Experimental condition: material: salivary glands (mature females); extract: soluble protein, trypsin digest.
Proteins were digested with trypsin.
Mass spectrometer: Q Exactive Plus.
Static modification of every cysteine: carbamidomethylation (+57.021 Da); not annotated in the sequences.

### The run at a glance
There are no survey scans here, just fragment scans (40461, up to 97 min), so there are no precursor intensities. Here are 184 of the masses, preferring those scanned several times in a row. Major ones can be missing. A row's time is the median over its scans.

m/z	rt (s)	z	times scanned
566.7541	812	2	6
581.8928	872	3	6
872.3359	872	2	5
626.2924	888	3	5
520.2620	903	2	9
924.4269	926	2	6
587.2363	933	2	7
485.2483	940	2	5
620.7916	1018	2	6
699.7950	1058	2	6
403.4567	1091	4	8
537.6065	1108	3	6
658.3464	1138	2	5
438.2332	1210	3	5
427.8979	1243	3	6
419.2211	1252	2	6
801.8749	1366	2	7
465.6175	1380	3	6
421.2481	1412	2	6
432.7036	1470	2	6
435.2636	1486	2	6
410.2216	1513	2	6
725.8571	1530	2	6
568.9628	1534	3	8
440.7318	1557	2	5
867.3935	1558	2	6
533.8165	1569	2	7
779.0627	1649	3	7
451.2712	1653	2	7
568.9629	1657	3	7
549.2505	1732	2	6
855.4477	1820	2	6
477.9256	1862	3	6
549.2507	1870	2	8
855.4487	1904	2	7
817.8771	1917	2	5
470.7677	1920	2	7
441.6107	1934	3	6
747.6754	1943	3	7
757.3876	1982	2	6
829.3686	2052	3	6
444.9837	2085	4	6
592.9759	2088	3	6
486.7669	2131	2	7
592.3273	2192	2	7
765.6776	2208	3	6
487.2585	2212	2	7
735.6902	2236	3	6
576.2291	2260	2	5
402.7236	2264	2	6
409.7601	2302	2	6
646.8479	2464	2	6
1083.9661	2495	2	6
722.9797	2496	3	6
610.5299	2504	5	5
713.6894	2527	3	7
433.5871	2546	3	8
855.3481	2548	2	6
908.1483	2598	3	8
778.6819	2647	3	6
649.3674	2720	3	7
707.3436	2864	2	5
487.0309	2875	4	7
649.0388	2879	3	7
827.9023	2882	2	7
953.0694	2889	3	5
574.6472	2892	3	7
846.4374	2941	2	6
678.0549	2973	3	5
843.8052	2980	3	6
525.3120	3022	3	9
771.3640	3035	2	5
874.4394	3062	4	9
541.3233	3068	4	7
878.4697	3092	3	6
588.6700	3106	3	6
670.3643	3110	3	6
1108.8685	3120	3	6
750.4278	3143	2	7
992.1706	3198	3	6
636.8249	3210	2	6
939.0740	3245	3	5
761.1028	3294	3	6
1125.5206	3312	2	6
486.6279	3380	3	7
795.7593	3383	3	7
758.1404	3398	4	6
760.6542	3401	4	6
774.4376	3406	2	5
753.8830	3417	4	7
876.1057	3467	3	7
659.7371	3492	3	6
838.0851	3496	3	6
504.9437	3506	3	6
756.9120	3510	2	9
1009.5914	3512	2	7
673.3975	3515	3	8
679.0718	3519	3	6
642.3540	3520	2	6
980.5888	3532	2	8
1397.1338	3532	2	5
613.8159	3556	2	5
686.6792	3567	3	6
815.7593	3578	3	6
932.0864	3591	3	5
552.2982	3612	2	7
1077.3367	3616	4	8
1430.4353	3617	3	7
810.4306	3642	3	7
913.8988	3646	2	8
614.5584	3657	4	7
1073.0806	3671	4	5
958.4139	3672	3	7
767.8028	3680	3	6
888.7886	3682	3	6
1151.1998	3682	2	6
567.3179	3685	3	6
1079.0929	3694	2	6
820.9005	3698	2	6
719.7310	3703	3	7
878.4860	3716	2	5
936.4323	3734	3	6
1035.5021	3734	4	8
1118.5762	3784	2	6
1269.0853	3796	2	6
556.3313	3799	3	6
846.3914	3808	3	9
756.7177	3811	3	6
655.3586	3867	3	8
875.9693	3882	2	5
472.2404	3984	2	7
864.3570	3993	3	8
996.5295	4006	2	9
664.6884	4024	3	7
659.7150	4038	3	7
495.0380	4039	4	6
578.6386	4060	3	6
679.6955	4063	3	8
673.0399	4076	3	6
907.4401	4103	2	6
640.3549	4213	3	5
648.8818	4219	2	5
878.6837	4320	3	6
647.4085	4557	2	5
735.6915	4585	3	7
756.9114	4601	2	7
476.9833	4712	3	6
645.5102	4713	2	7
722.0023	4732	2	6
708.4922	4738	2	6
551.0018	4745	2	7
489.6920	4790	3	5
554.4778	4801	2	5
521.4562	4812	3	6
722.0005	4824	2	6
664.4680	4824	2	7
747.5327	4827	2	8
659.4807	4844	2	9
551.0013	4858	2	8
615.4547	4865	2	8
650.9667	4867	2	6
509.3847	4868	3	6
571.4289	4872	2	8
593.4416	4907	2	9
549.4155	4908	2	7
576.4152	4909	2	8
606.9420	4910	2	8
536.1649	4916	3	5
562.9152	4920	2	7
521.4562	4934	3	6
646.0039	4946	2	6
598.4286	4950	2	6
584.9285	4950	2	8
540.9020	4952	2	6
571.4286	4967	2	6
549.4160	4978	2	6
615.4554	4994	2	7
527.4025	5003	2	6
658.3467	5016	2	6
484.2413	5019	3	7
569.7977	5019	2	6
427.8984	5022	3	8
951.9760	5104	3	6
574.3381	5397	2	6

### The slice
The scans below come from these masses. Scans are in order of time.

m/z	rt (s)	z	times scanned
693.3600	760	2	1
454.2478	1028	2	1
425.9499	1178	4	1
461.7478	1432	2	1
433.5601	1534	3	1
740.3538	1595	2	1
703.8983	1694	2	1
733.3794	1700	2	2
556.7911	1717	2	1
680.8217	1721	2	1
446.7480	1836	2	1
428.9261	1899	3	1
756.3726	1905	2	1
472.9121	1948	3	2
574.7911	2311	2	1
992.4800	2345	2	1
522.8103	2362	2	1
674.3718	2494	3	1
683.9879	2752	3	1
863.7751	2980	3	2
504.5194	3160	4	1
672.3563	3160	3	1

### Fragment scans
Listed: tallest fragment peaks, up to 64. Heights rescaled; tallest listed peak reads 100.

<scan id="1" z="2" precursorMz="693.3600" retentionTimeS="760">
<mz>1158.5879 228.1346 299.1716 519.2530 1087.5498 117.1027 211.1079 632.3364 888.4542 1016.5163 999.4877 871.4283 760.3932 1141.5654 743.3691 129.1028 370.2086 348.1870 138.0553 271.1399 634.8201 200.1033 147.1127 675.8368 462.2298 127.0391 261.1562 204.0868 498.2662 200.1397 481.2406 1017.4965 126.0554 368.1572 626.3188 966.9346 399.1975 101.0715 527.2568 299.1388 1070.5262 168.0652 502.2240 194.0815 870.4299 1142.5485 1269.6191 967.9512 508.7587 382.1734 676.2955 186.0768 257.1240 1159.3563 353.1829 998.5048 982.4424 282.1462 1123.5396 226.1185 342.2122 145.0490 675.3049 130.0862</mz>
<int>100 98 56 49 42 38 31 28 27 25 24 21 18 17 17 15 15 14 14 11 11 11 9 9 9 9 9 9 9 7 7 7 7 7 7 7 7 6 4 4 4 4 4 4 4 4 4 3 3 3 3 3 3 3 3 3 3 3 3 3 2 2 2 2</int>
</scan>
Fragment assignments: {"147.11": "y1 +K", "261.16": "y2 +N", "348.19": "y3 +S", "462.23": "y4 +N", "519.25": "y5 +G", "632.34": "y6 +L", "760.39": "y7 +Q", "888.45": "y8 +Q", "1016.52": "y9 +Q", "508.76": "y9^2", "1087.55": "y10 +A", "1158.59": "y11 +A", "228.13": "b2 +VQ", "299.17": "b3 +A", "370.21": "b4 +A", "498.27": "b5 +Q", "129.10": "y1-H2O", "130.09": "y1-NH3", "502.22": "y5-NH3", "743.37": "y7-NH3", "871.43": "y8-NH3", "998.50": "y9-H2O", "999.49": "y9-NH3", "1070.53": "y10-NH3", "1141.57": "y11-NH3", "1269.62": "y12-NH3", "634.82": "y12-H2O^2", "211.11": "b2-NH3", "282.15": "b3-NH3", "353.18": "b4-NH3", "481.24": "b5-NH3", "200.14": "a2", "342.21": "a4", "200.10": "internal QA", "257.12": "internal QQ", "271.14": "internal QAA", "399.20": "internal QAAQ", "101.07": "imm Q"}
Leading candidate: VQAAQQQLGNSNK
Assignment confidence: secure, 99%
Also possible: none

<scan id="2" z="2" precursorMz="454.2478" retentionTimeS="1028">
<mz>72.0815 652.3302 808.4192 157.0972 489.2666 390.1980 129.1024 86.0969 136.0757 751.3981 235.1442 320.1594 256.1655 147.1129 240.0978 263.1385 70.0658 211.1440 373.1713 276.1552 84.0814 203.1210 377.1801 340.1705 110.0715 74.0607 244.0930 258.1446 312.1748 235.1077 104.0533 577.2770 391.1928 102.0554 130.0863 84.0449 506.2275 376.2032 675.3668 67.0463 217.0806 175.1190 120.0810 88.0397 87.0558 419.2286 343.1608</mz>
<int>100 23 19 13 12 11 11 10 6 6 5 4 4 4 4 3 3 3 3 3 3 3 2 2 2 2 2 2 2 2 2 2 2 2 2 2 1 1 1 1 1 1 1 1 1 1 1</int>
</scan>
Fragment assignments: {"147.11": "y1 +K", "276.16": "y2 +E", "390.20": "y3 +N", "489.27": "y4 +V", "652.33": "y5 +Y", "751.40": "y6 +V", "376.20": "y6^2", "808.42": "y7 +G", "157.10": "b2 +VG", "256.17": "b3 +V", "419.23": "b4 +Y", "130.09": "y1-NH3", "258.14": "y2-H2O", "373.17": "y3-NH3", "129.10": "a2", "235.14": "internal VY-CO", "244.09": "internal NE", "263.14": "internal VY", "320.16": "internal GVY", "343.16": "internal VNE", "377.18": "internal YVN", "506.23": "internal YVNE", "72.08": "imm V", "84.04": "imm E-H2O", "84.08": "imm K-NH3", "87.06": "imm N", "102.06": "imm E", "136.08": "imm Y"}
Leading candidate: VGVYVNEK
Assignment confidence: secure, 99%
Also possible: none

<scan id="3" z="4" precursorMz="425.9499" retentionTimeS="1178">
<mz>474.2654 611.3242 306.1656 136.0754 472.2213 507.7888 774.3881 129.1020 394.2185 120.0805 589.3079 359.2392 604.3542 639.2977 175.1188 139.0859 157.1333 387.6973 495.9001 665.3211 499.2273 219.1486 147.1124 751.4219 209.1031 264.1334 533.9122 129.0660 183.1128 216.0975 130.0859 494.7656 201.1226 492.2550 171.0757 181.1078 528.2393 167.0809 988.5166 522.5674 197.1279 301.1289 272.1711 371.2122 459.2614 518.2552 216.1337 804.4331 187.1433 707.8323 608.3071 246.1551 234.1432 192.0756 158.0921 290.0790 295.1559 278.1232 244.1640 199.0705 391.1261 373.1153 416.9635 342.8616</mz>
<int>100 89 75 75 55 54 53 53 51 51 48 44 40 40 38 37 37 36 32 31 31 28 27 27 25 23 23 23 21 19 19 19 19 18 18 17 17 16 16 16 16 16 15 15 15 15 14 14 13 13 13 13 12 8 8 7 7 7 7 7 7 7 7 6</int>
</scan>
Fragment assignments: {"175.12": "y1 +R", "246.16": "y2 +A", "359.24": "y3 +I", "474.27": "y4 +D", "611.32": "y5 +H", "306.17": "y5^2", "774.39": "y6 +Y", "387.70": "y6^2", "988.52": "y8 +TL", "494.77": "y8^2", "639.30": "y10^2 +CE", "707.83": "y11^2 +H", "472.22": "y11^3", "495.90": "y12^3 +A", "533.91": "y13^3 +N", "216.10": "b2 +TN", "158.09": "y1-NH3", "199.07": "b2-NH3", "181.11": "internal AH-CO", "209.10": "internal AH", "290.08": "internal CE", "301.13": "internal YH", "373.12": "internal CET-H2O", "391.13": "internal CET", "136.08": "imm Y"}
Leading candidate: TNAHCETLYHDIAR
Assignment confidence: secure, 99%
Also possible: none

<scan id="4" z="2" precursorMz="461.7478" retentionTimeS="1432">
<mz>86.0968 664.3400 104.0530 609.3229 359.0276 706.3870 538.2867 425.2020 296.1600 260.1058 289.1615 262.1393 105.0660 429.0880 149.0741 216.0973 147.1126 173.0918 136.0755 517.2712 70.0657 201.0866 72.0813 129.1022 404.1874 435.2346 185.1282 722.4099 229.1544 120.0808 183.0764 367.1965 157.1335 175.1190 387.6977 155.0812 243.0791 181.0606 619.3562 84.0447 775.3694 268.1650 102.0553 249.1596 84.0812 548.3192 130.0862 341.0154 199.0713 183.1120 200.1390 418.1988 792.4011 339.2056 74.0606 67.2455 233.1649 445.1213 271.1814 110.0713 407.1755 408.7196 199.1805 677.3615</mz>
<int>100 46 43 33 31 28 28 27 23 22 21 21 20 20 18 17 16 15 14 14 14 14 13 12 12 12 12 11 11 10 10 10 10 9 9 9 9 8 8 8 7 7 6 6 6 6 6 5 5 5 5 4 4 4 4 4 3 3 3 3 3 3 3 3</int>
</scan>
Fragment assignments: {"147.11": "y1 +K", "262.14": "y2 +D", "425.20": "y3 +Y", "538.29": "y4 +L", "609.32": "y5 +A", "722.41": "y6 +L", "201.09": "b2 +EA", "129.10": "y1-H2O", "130.09": "y1-NH3", "183.08": "b2-H2O", "296.16": "b3-H2O", "367.20": "b4-H2O", "102.06": "a1", "173.09": "a2", "84.04": "imm E-H2O", "84.08": "imm K-NH3", "86.10": "imm L/I", "136.08": "imm Y"}
Leading candidate: EALALYDK
Assignment confidence: secure, 99%
Also possible: none

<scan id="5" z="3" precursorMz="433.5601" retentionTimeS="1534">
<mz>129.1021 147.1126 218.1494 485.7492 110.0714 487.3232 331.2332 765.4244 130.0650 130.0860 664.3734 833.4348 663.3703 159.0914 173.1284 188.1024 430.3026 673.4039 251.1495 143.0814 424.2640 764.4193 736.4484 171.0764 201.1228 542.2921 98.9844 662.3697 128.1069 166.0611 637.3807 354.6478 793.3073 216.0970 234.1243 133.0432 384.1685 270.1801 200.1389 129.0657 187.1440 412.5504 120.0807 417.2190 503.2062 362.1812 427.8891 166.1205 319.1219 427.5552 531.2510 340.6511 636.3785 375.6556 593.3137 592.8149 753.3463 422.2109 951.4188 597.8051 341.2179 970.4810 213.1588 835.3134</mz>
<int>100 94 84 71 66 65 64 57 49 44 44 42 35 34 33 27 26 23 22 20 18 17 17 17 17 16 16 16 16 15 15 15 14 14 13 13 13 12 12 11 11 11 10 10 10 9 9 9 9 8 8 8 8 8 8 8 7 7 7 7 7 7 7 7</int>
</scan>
Fragment assignments: {"147.11": "y1 +K", "218.15": "y2 +A", "331.23": "y3 +I", "166.12": "y3^2", "430.30": "y4 +V", "487.32": "y5 +G", "673.40": "y6 +W", "833.43": "y7 +C", "417.22": "y7^2", "485.75": "y8^2 +H", "542.29": "y9^2 +I", "592.81": "y10^2 +T", "216.10": "b2 +NT", "129.10": "y1-H2O", "130.09": "y1-NH3", "200.14": "y2-H2O", "201.12": "y2-NH3", "951.42": "b8-NH3", "188.10": "a2", "427.56": "precursor-H2O^3", "427.89": "precursor-NH3^3", "213.16": "internal VI", "251.15": "internal IH", "270.18": "internal GVI", "341.22": "internal GVIA", "503.21": "internal CWGV", "110.07": "imm H", "133.04": "imm C(cam)", "159.09": "imm W", "593.31": "y10^2 isotope"}
Leading candidate: NTIHCWGVIAK
Assignment confidence: secure, 99%
Also possible: none

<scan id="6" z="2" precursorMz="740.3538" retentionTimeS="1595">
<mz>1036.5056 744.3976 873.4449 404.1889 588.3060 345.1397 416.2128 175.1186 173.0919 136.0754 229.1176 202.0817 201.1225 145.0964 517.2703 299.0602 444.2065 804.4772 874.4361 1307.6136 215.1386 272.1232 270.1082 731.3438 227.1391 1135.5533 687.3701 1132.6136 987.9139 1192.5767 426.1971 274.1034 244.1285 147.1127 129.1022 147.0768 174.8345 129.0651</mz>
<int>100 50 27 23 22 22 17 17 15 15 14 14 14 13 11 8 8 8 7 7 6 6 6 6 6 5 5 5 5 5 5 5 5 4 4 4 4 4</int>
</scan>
Fragment assignments: {"175.12": "y1 +R", "404.19": "y4 +GGD", "517.27": "y5 +I", "588.31": "y6 +A", "687.37": "y7 +V", "744.40": "y8 +G", "873.44": "y9 +E", "1036.51": "y10 +Y", "1135.55": "y11 +V", "1192.58": "y12 +G", "1307.61": "y13 +D", "173.09": "b2 +AT", "345.14": "b4 +DG", "444.21": "b5 +V", "270.11": "b3-H2O", "426.20": "b5-H2O", "145.10": "a2", "416.21": "a5", "731.34": "precursor-H2O^2", "272.12": "internal DGV", "274.10": "internal TDG", "136.08": "imm Y"}
Leading candidate: ATDGVYEGVAIGGDR
Assignment confidence: probable, 90%
Also possible: none

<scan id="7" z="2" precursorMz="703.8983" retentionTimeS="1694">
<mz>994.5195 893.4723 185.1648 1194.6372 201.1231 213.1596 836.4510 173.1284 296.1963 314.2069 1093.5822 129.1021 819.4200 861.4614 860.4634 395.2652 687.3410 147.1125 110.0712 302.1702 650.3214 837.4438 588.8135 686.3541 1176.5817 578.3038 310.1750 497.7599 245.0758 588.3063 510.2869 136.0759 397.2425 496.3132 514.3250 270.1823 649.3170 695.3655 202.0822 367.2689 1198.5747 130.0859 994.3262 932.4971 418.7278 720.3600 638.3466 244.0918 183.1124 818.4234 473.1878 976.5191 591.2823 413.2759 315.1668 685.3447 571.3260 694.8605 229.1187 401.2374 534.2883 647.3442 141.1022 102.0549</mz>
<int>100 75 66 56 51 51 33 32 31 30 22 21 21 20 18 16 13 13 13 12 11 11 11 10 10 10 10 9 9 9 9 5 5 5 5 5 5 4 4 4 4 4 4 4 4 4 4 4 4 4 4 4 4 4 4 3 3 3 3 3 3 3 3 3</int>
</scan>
Fragment assignments: {"147.11": "y1 +K", "310.18": "y2 +Y", "510.29": "y4 +SI", "638.35": "y5 +Q", "836.45": "y7 +PT", "418.73": "y7^2", "893.47": "y8 +G", "994.52": "y9 +T", "497.76": "y9^2", "1093.58": "y10 +V", "1194.64": "y11 +T", "213.16": "b2 +IV", "314.21": "b3 +T", "413.28": "b4 +V", "514.33": "b5 +T", "129.10": "y1-H2O", "130.09": "y1-NH3", "819.42": "y7-NH3", "976.52": "y9-H2O", "588.81": "y11-H2O^2", "296.20": "b3-H2O", "395.27": "b4-H2O", "496.31": "b5-H2O", "185.16": "a2", "173.13": "internal VT-CO", "183.11": "internal VT-H2O", "201.12": "internal VT", "302.17": "internal TVT", "401.24": "internal VTVT", "136.08": "imm Y"}
Leading candidate: IVTVTGPTQSIYK
Assignment confidence: secure, 99%
Also possible: none

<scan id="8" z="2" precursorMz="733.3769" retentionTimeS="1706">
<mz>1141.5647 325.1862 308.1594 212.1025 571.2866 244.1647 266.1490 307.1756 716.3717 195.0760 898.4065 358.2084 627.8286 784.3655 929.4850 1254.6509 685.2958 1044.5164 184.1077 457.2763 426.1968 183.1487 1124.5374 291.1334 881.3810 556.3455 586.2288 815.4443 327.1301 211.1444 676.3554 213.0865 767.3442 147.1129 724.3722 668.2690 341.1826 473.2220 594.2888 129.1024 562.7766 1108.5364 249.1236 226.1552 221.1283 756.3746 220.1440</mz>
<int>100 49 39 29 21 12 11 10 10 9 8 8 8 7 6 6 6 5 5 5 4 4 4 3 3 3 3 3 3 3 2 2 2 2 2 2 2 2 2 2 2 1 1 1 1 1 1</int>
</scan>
Fragment assignments: {"147.11": "y1 +K", "244.16": "y2 +P", "358.21": "y3 +N", "457.28": "y4 +V", "556.35": "y5 +V", "716.37": "y6 +C", "815.44": "y7 +V", "929.49": "y8 +N", "1044.52": "y9 +D", "1141.56": "y10 +P", "571.29": "y10^2", "1254.65": "y11 +L", "627.83": "y11^2", "676.36": "y12^2 +P", "212.10": "b2 +NP", "325.19": "b3 +L", "1108.54": "b10", "129.10": "y1-H2O", "226.16": "y2-H2O", "341.18": "y3-NH3", "1124.54": "y10-NH3", "562.78": "y10-NH3^2", "195.08": "b2-NH3", "307.18": "b3-H2O", "308.16": "b3-NH3", "184.11": "a2", "724.37": "precursor-H2O^2", "183.15": "internal PL-CO", "211.14": "internal PL", "213.09": "internal PD", "327.13": "internal PDN", "426.20": "internal PDNV", "586.23": "internal PDNVC", "685.30": "internal PDNVCV"}
Leading candidate: NPLPDNVCVVNPK
Assignment confidence: secure, 99%
Also possible: none

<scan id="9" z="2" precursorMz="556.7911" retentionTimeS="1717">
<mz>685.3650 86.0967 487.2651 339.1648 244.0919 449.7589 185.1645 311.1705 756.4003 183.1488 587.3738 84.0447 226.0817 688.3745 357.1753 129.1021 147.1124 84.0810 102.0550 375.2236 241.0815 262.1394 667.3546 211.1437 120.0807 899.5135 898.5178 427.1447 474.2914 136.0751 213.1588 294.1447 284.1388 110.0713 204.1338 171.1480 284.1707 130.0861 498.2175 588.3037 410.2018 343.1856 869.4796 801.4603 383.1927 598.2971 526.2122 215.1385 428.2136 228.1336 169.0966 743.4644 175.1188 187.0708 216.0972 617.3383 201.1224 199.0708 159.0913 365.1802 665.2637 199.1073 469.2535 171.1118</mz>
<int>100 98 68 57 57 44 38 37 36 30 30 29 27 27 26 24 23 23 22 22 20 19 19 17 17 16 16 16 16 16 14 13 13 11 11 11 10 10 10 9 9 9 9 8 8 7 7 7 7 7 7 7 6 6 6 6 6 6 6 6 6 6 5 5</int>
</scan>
Fragment assignments: {"147.11": "y1 +K", "204.13": "y2 +G", "487.27": "y4 +PW", "685.37": "y6 +PT", "343.19": "y6^2", "756.40": "y7 +A", "869.48": "y8 +L", "244.09": "b2 +EN", "357.18": "b3 +L", "428.21": "b4 +A", "129.10": "y1-H2O", "130.09": "y1-NH3", "469.25": "y4-H2O", "667.35": "y6-H2O", "226.08": "b2-H2O", "339.16": "b3-H2O", "410.20": "b4-H2O", "102.06": "a1", "216.10": "a2", "169.10": "internal AP", "171.11": "internal PT-CO", "199.11": "internal PT", "228.13": "internal NL", "284.14": "internal PW", "84.04": "imm E-H2O", "84.08": "imm K-NH3", "86.10": "imm L/I", "159.09": "imm W"}
Leading candidate: ENLAPTPWGK
Assignment confidence: secure, 99%
Also possible: none

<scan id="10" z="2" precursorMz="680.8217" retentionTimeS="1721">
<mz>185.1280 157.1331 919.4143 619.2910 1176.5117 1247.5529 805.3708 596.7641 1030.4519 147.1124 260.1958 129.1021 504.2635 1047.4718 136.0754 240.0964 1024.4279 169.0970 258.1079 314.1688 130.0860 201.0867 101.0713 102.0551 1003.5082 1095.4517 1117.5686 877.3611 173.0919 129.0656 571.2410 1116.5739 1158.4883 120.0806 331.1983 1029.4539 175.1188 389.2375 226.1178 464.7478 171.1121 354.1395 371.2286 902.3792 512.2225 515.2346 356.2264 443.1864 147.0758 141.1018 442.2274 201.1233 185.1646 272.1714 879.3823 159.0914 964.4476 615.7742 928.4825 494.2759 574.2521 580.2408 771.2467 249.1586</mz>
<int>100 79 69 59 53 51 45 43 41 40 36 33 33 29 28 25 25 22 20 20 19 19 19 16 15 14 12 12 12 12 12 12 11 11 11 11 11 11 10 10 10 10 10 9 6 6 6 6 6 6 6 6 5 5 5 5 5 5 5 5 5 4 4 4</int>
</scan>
Fragment assignments: {"147.11": "y1 +K", "260.20": "y2 +L", "389.24": "y3 +E", "504.26": "y4 +N[Deamidated]", "619.29": "y5 +D", "805.37": "y6 +W", "919.41": "y7 +N", "1047.47": "y8 +Q", "1176.51": "y9 +E", "1247.55": "y10 +A", "185.13": "b2 +IA", "314.17": "b3 +E", "442.23": "b4 +Q", "129.10": "y1-H2O", "130.09": "y1-NH3", "371.23": "y3-H2O", "902.38": "y7-NH3", "1029.45": "y8-H2O", "1030.45": "y8-NH3", "515.23": "y8-H2O^2", "580.24": "y9-NH3^2", "157.13": "a2", "173.09": "internal AE-CO", "201.09": "internal AE", "240.10": "internal EQ-H2O", "258.11": "internal EQ", "443.19": "internal AEQN", "101.07": "imm Q", "102.06": "imm E", "159.09": "imm W"}
Leading candidate: IAEQNWDN[Deamidated]ELK
Assignment confidence: secure, 99%
Also possible: none

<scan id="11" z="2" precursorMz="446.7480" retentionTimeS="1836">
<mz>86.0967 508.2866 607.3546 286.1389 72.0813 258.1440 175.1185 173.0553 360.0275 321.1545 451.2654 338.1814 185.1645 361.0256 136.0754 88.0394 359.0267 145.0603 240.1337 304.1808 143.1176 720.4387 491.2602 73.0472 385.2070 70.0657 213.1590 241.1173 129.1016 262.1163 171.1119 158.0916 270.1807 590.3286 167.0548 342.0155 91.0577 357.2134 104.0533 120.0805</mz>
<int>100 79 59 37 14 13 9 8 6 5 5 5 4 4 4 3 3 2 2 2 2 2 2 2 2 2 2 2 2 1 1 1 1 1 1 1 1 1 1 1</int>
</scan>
Fragment assignments: {"175.12": "y1 +R", "338.18": "y2 +Y", "451.27": "y3 +L", "508.29": "y4 +G", "607.35": "y5 +V", "304.18": "y5^2", "720.44": "y6 +L", "173.06": "b2 +DG", "286.14": "b3 +L", "385.21": "b4 +V", "158.09": "y1-NH3", "321.15": "y2-NH3", "491.26": "y4-NH3", "590.33": "y5-NH3", "88.04": "a1", "145.06": "a2", "258.14": "a3", "357.21": "a4", "143.12": "internal GL-CO", "171.11": "internal GL", "185.16": "internal LV-CO", "213.16": "internal LV", "270.18": "internal GLV", "72.08": "imm V", "86.10": "imm L/I", "136.08": "imm Y"}
Leading candidate: DGLVGLYR
Assignment confidence: probable, 85%
Also possible: DGIVGLYR, outside chance, 15%
These differ only by I and L, which have the same mass.

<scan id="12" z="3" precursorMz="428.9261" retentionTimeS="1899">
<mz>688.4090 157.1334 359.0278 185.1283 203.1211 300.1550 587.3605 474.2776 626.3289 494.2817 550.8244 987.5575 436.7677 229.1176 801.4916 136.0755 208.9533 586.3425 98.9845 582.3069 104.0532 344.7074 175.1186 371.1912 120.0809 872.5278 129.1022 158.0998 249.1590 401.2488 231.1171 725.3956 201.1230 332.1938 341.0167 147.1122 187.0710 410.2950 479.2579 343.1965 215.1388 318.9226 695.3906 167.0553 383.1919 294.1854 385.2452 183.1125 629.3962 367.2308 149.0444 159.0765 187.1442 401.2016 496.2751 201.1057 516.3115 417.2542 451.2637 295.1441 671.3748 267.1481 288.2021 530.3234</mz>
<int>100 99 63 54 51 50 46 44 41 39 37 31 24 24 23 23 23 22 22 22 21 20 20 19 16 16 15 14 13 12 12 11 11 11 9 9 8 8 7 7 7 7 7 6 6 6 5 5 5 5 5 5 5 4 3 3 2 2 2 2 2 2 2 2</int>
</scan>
Fragment assignments: {"175.12": "y1 +R", "417.25": "y3 +NK", "688.41": "y6 +ALS", "344.71": "y6^2", "801.49": "y7 +L", "401.25": "y7^2", "872.53": "y8 +A", "436.77": "y8^2", "987.56": "y9 +D", "494.28": "y9^2", "550.82": "y10^2 +I", "586.34": "y11^2 +A", "185.13": "b2 +LA", "157.13": "a2", "159.08": "internal DA-CO", "183.11": "internal LS-H2O", "187.07": "internal DA", "201.12": "internal LS", "229.12": "internal ID", "300.16": "internal AID", "371.19": "internal AIDA", "385.25": "internal LALS"}
Leading candidate: LAIDALALSNKR
Assignment confidence: secure, 99%
Also possible: none

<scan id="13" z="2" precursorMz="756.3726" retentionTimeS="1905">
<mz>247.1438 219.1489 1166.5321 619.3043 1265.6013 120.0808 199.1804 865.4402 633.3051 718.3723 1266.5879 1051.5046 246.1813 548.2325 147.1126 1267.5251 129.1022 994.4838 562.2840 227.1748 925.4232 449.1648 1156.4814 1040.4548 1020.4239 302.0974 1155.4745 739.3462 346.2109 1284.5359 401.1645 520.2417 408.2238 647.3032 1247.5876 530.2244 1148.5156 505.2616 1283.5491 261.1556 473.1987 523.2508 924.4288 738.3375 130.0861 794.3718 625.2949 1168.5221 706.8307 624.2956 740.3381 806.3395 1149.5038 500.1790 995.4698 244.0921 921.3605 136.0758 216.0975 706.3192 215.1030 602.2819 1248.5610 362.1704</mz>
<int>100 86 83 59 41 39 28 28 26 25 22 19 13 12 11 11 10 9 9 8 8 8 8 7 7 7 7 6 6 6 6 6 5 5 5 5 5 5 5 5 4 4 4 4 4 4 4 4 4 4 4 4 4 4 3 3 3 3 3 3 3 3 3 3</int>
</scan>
Fragment assignments: {"147.11": "y1 +K", "246.18": "y2 +V", "505.26": "y5 +GSD", "562.28": "y6 +G", "619.30": "y7 +G", "718.37": "y8 +V", "865.44": "y9 +F", "994.48": "y10 +E", "1051.50": "y11 +G", "1166.53": "y12 +N[Deamidated]", "1265.60": "y13 +V", "633.31": "y13^2", "247.14": "b2 +VF", "346.21": "b3 +V", "647.30": "b6 +N[Deamidated]GE", "794.37": "b7 +F", "129.10": "y1-H2O", "130.09": "y1-NH3", "602.28": "y7-NH3", "1148.52": "y12-H2O", "1149.50": "y12-NH3", "1247.59": "y13-H2O", "624.30": "y13-H2O^2", "1248.56": "b13-H2O", "219.15": "a2", "215.10": "internal VN[Deamidated]", "302.10": "internal N[Deamidated]GE", "362.17": "internal FVN[Deamidated]", "401.16": "internal VN[Deamidated]GE", "449.16": "internal N[Deamidated]GEF", "120.08": "imm F"}
Leading candidate: VFVN[Deamidated]GEFVGGGSDVK
Assignment confidence: secure, 99%
Also possible: none

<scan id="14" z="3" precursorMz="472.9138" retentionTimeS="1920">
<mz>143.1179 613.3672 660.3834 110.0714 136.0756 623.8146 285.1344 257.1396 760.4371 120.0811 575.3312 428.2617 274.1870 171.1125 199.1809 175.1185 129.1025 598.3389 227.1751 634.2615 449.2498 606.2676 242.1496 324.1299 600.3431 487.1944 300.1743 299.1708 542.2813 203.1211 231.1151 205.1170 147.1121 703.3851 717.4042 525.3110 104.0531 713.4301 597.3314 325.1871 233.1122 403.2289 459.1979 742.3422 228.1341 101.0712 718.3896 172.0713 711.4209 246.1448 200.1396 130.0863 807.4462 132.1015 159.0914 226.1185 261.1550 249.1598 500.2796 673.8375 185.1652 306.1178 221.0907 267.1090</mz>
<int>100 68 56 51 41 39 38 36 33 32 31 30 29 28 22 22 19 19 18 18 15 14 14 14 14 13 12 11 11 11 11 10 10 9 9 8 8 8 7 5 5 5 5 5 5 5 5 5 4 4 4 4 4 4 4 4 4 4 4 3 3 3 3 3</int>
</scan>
Fragment assignments: {"175.12": "y1 +R", "274.19": "y2 +V", "403.23": "y3 +E", "613.37": "y5 +PI", "760.44": "y6 +F", "449.25": "y7^2 +H", "542.28": "y9^2 +GE", "623.81": "y10^2 +Y", "171.11": "b2 +AV", "143.12": "a2", "221.09": "internal YG", "257.14": "internal HF-CO", "267.11": "internal EH", "285.13": "internal HF", "306.12": "internal GEH-H2O", "324.13": "internal GEH", "487.19": "internal YGEH", "110.07": "imm H", "120.08": "imm F", "136.08": "imm Y"}
Leading candidate: AVYGEHFPIEVR
Assignment confidence: secure, 99%
Also possible: none

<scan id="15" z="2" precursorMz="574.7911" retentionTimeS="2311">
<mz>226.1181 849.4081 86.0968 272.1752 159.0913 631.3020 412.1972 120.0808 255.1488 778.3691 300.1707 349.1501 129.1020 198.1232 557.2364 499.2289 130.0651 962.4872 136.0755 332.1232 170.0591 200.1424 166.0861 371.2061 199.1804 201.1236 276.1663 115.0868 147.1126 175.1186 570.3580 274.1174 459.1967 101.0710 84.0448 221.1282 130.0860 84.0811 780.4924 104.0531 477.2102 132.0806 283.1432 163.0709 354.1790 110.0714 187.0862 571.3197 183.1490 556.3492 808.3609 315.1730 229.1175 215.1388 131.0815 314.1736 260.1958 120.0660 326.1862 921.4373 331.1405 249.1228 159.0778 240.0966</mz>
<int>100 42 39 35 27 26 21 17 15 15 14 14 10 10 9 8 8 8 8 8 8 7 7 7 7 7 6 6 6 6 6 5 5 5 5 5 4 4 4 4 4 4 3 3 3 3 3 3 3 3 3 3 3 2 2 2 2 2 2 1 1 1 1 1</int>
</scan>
Fragment assignments: {"175.12": "y1 +R", "276.17": "y2 +T", "631.30": "y5 +PEE", "778.37": "y6 +F", "849.41": "y7 +A", "962.49": "y8 +L", "300.17": "b2 +WL", "371.21": "b3 +A", "272.18": "a2", "84.04": "imm E-H2O", "86.10": "imm L/I", "120.08": "imm F", "159.09": "imm W"}
Leading candidate: WLAFPEETR
Assignment confidence: secure, 99%
Also possible: none

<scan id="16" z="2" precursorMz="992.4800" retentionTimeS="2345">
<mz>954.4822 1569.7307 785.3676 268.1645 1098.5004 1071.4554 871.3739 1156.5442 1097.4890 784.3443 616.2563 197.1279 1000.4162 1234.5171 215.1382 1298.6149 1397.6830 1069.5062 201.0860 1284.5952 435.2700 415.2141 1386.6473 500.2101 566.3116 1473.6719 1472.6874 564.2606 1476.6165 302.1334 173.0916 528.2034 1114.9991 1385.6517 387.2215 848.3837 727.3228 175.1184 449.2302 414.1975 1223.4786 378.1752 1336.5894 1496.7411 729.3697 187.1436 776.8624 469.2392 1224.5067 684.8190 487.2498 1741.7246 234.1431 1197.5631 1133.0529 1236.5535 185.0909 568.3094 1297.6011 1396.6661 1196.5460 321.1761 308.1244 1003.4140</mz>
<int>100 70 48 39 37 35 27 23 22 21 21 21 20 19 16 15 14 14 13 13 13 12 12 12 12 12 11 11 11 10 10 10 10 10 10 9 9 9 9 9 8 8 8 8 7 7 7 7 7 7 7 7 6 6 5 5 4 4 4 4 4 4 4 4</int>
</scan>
Fragment assignments: {"175.12": "y1 +R", "435.27": "y3 +FL", "566.31": "y4 +M", "729.37": "y5 +Y", "954.48": "y7 +PQ", "1069.51": "y8 +D", "1156.54": "y9 +S", "1284.60": "y10 +Q", "1385.65": "y11 +T", "1472.69": "y12 +S", "1569.73": "y13 +P", "785.37": "y13^2", "215.14": "b2 +IT", "415.21": "b4 +AE", "684.82": "y11-NH3^2", "776.86": "y13-NH3^2", "197.13": "b2-H2O", "268.16": "b3-H2O", "187.14": "a2", "387.22": "a4", "173.09": "internal TA", "185.09": "internal PS", "201.09": "internal AE", "302.13": "internal TAE", "414.20": "internal PSTQ", "616.26": "internal PSTQSD", "1386.65": "y11 isotope"}
Leading candidate: ITAEPSTQSDPQYMFLR
Assignment confidence: secure, 99%
Also possible: none

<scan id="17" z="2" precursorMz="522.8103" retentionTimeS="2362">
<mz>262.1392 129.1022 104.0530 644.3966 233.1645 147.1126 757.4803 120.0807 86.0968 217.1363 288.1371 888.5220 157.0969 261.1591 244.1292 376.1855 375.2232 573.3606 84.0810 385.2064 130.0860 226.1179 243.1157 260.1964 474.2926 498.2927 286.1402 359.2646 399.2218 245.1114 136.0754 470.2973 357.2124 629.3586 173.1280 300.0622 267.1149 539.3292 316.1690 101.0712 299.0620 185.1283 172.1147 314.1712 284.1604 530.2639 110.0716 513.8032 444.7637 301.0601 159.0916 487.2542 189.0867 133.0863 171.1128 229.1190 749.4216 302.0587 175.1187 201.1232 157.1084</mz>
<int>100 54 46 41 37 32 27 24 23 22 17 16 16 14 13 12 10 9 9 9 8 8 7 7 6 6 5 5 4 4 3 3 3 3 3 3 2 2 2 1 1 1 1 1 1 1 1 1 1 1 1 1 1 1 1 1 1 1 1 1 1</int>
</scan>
Fragment assignments: {"147.11": "y1 +K", "260.20": "y2 +I", "359.26": "y3 +V", "474.29": "y4 +D", "573.36": "y5 +V", "644.40": "y6 +A", "757.48": "y7 +L", "888.52": "y8 +M", "444.76": "y8^2", "157.10": "b2 +GV", "288.14": "b3 +M", "130.09": "y1-NH3", "129.10": "a2", "513.80": "precursor-H2O^2", "171.11": "internal AV", "185.13": "internal LA", "286.14": "internal AVD", "314.17": "internal VDV", "316.17": "internal MLA", "385.21": "internal AVDV", "399.22": "internal LAVD", "84.08": "imm K-NH3", "86.10": "imm L/I", "104.05": "imm M"}
Leading candidate: GVMLAVDVIK
Assignment confidence: secure, 99%
Also possible: none

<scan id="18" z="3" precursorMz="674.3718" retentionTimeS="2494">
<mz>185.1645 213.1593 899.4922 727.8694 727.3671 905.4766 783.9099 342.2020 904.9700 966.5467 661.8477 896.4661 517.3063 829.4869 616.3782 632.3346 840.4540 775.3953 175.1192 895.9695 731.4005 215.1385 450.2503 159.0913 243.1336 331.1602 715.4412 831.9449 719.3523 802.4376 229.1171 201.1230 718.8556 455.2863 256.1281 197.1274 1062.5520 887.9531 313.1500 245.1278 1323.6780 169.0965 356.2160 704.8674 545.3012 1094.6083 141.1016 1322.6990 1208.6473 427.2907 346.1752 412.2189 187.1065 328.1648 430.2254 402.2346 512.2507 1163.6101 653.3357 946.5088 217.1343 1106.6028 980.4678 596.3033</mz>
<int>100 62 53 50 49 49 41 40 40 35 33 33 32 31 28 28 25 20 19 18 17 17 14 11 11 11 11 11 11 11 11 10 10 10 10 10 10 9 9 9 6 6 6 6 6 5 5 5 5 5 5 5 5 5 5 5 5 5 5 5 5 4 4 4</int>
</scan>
Fragment assignments: {"175.12": "y1 +R", "517.31": "y5", "616.38": "y6 +V", "715.44": "y7 +V", "829.49": "y8 +N", "966.55": "y9 +H", "1094.61": "y10 +Q", "1208.65": "y11 +N", "1322.70": "y12 +N", "661.85": "y12^2", "727.37": "y13^2 +M", "783.91": "y14^2 +L", "840.45": "y15^2 +L", "904.97": "y16^2 +E", "213.16": "b2 +LV", "342.20": "b3 +E", "455.29": "b4 +L", "831.94": "b15^2", "653.34": "y12-NH3^2", "718.86": "y13-NH3^2", "775.40": "y14-NH3^2", "895.97": "y16-H2O^2", "896.47": "y16-NH3^2", "185.16": "a2", "427.29": "a4", "169.10": "internal VS-H2O", "187.11": "internal VS", "201.12": "internal VE-CO", "215.14": "internal EL-CO", "229.12": "internal VE", "243.13": "internal EL", "356.22": "internal ELL", "719.35": "y13-NH3^2 isotope", "727.87": "y13^2 isotope", "905.48": "y16^2 isotope"}
Leading candidate: LVELLMNNQHNVVSAALR
Assignment confidence: secure, 99%
Also possible: none

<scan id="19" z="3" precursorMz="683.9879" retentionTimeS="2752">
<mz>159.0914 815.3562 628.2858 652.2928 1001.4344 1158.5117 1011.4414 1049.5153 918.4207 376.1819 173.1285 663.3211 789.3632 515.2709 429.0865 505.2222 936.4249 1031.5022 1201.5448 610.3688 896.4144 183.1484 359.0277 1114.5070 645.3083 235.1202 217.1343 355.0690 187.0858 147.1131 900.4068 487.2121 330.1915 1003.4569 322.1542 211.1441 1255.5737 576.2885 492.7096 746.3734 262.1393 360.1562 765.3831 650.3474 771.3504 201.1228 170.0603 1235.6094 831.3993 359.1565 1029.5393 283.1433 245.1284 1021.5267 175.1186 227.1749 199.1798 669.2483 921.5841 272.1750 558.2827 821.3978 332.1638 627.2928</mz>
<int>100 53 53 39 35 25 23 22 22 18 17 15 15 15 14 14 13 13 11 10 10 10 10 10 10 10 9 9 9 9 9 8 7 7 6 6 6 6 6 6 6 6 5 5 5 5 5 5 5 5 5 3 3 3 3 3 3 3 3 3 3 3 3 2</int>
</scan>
Fragment assignments: {"147.11": "y1 +K", "262.14": "y2 +D", "376.18": "y3 +N", "505.22": "y4 +E", "652.29": "y5 +F", "815.36": "y6 +Y", "1001.43": "y7 +W", "1201.54": "y9 +SL", "235.12": "b2 +HP", "576.29": "b5 +LNN", "663.32": "b6 +S", "332.16": "b6^2", "936.42": "b8 +WS", "1049.52": "b9 +L", "359.16": "y3-NH3", "487.21": "y4-H2O", "492.71": "y7-NH3^2", "330.19": "b3-H2O", "558.28": "b5-H2O", "645.31": "b6-H2O", "918.42": "b8-H2O", "1031.50": "b9-H2O", "1021.53": "a9", "173.13": "internal SL-CO", "183.15": "internal PL-CO", "201.12": "internal SL", "211.14": "internal PL", "159.09": "imm W"}
Leading candidate: HPLNNSWSLWYFENDK
Assignment confidence: secure, 99%
Also possible: none

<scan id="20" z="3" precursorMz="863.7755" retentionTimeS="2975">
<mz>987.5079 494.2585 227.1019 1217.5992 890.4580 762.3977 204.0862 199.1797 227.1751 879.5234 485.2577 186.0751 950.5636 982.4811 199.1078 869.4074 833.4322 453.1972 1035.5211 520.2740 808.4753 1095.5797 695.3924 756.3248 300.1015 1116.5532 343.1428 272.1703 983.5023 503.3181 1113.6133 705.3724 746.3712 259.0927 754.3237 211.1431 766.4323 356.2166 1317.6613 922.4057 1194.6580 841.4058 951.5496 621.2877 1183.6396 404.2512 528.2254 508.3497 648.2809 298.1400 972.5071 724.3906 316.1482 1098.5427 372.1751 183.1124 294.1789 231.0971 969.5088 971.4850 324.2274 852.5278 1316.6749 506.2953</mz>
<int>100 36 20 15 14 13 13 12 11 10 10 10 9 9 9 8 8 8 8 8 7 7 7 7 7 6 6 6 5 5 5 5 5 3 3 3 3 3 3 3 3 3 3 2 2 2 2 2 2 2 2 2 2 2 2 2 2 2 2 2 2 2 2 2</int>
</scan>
Fragment assignments: no ion series assigned
Leading candidate: unidentified

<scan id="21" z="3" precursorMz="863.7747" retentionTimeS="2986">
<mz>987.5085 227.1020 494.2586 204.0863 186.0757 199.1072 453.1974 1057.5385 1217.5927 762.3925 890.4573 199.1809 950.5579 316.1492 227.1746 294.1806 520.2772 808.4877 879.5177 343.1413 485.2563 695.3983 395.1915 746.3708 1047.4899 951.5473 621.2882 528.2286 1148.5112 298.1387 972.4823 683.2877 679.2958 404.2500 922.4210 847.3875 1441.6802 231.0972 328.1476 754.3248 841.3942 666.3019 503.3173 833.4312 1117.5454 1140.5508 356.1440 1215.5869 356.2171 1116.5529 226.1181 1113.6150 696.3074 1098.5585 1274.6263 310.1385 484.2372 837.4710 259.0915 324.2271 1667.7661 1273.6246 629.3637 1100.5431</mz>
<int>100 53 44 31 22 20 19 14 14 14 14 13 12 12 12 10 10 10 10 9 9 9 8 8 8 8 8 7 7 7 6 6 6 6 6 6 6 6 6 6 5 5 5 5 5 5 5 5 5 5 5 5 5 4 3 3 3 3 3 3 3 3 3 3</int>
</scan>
Fragment assignments: no ion series assigned
Leading candidate: no confident match

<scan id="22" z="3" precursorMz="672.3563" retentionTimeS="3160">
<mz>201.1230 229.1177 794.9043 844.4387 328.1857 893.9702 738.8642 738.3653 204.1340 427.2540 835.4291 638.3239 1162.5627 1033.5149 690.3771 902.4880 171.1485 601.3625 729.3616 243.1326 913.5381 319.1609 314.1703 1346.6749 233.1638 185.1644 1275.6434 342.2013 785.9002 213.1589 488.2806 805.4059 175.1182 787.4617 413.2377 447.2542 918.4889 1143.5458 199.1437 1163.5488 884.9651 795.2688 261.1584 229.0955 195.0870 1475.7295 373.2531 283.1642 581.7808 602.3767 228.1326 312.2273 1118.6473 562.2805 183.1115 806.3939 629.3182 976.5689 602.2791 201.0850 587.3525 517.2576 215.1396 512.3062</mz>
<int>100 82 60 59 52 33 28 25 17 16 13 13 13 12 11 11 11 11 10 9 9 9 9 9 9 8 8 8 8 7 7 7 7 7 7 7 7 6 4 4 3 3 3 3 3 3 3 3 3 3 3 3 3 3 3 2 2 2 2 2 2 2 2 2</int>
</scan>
Fragment assignments: {"204.13": "y2 +GK", "319.16": "y3 +D", "447.25": "y4 +K", "562.28": "y5 +D", "690.38": "y6 +K", "805.41": "y7 +D", "918.49": "y8 +I", "1033.51": "y9 +D", "517.26": "y9^2", "1162.56": "y10 +E", "581.78": "y10^2", "1275.64": "y11 +L", "638.32": "y11^2", "1346.67": "y12 +A", "1475.73": "y13 +E", "738.37": "y13^2", "794.90": "y14^2 +L", "844.44": "y15^2 +V", "893.97": "y16^2 +V", "229.12": "b2 +DL", "328.19": "b3 +V", "427.25": "b4 +V", "629.32": "y11-H2O^2", "729.36": "y13-H2O^2", "785.90": "y14-H2O^2", "835.43": "y15-H2O^2", "884.97": "y16-H2O^2", "201.12": "a2", "171.15": "internal VV-CO", "185.16": "internal LV-CO", "199.14": "internal VV", "201.09": "internal EA", "213.16": "internal LV", "215.14": "internal LE-CO", "243.13": "internal LE", "312.23": "internal LVV", "314.17": "internal LEA", "342.20": "internal VLE", "413.24": "internal VLEA", "738.86": "y13^2 isotope"}
Leading candidate: DLVVLEALEDIDKDKDGK
Assignment confidence: secure, 99%
Also possible: none

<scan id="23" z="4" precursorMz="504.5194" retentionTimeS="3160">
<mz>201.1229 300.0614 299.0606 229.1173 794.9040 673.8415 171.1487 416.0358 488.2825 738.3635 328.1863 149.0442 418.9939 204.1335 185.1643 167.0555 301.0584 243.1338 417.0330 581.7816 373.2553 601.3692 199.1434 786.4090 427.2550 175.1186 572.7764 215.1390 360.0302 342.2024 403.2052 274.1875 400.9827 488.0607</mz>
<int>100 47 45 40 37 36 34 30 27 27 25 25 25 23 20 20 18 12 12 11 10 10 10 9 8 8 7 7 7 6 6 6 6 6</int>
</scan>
The same neutral mass as scan 22, in a different charge state and at about the same time. The peaks in common include scan 22's b2, b3, b4, y2, y10^2, y13^2 and y14^2.
Fragment assignments: {"204.13": "y2 +GK", "403.21": "y7^2", "581.78": "y10^2 +EDI", "673.84": "y12^2 +AL", "738.36": "y13^2 +E", "794.90": "y14^2 +L", "229.12": "b2 +DL", "328.19": "b3 +V", "427.26": "b4 +V", "572.78": "y10-H2O^2", "201.12": "a2", "171.15": "internal VV-CO", "199.14": "internal VV", "215.14": "internal LE-CO", "243.13": "internal LE", "342.20": "internal VLE"}
Leading candidate: DLVVLEALEDIDKDKDGK
Assignment confidence: probable, 90%
Also possible: none

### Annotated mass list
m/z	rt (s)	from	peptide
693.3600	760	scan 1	VQAAQQQLGNSNK
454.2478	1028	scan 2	VGVYVNEK
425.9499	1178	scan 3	TNAHCETLYHDIAR
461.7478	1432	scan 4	EALALYDK
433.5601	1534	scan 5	NTIHCWGVIAK
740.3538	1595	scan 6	ATDGVYEGVAIGGDR
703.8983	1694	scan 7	IVTVTGPTQSIYK
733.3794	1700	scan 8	NPLPDNVCVVNPK
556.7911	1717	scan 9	ENLAPTPWGK
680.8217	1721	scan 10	IAEQNWDN[Deamidated]ELK
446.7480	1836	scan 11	DGLVGLYR
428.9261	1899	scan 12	LAIDALALSNKR
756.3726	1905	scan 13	VFVN[Deamidated]GEFVGGGSDVK
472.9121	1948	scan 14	AVYGEHFPIEVR
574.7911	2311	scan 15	WLAFPEETR
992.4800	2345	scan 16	ITAEPSTQSDPQYMFLR
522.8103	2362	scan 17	GVMLAVDVIK
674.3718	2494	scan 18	LVELLMNNQHNVVSAALR
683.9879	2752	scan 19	HPLNNSWSLWYFENDK
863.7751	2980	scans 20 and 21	not assigned
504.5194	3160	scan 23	DLVVLEALEDIDKDKDGK
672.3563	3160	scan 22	DLVVLEALEDIDKDKDGK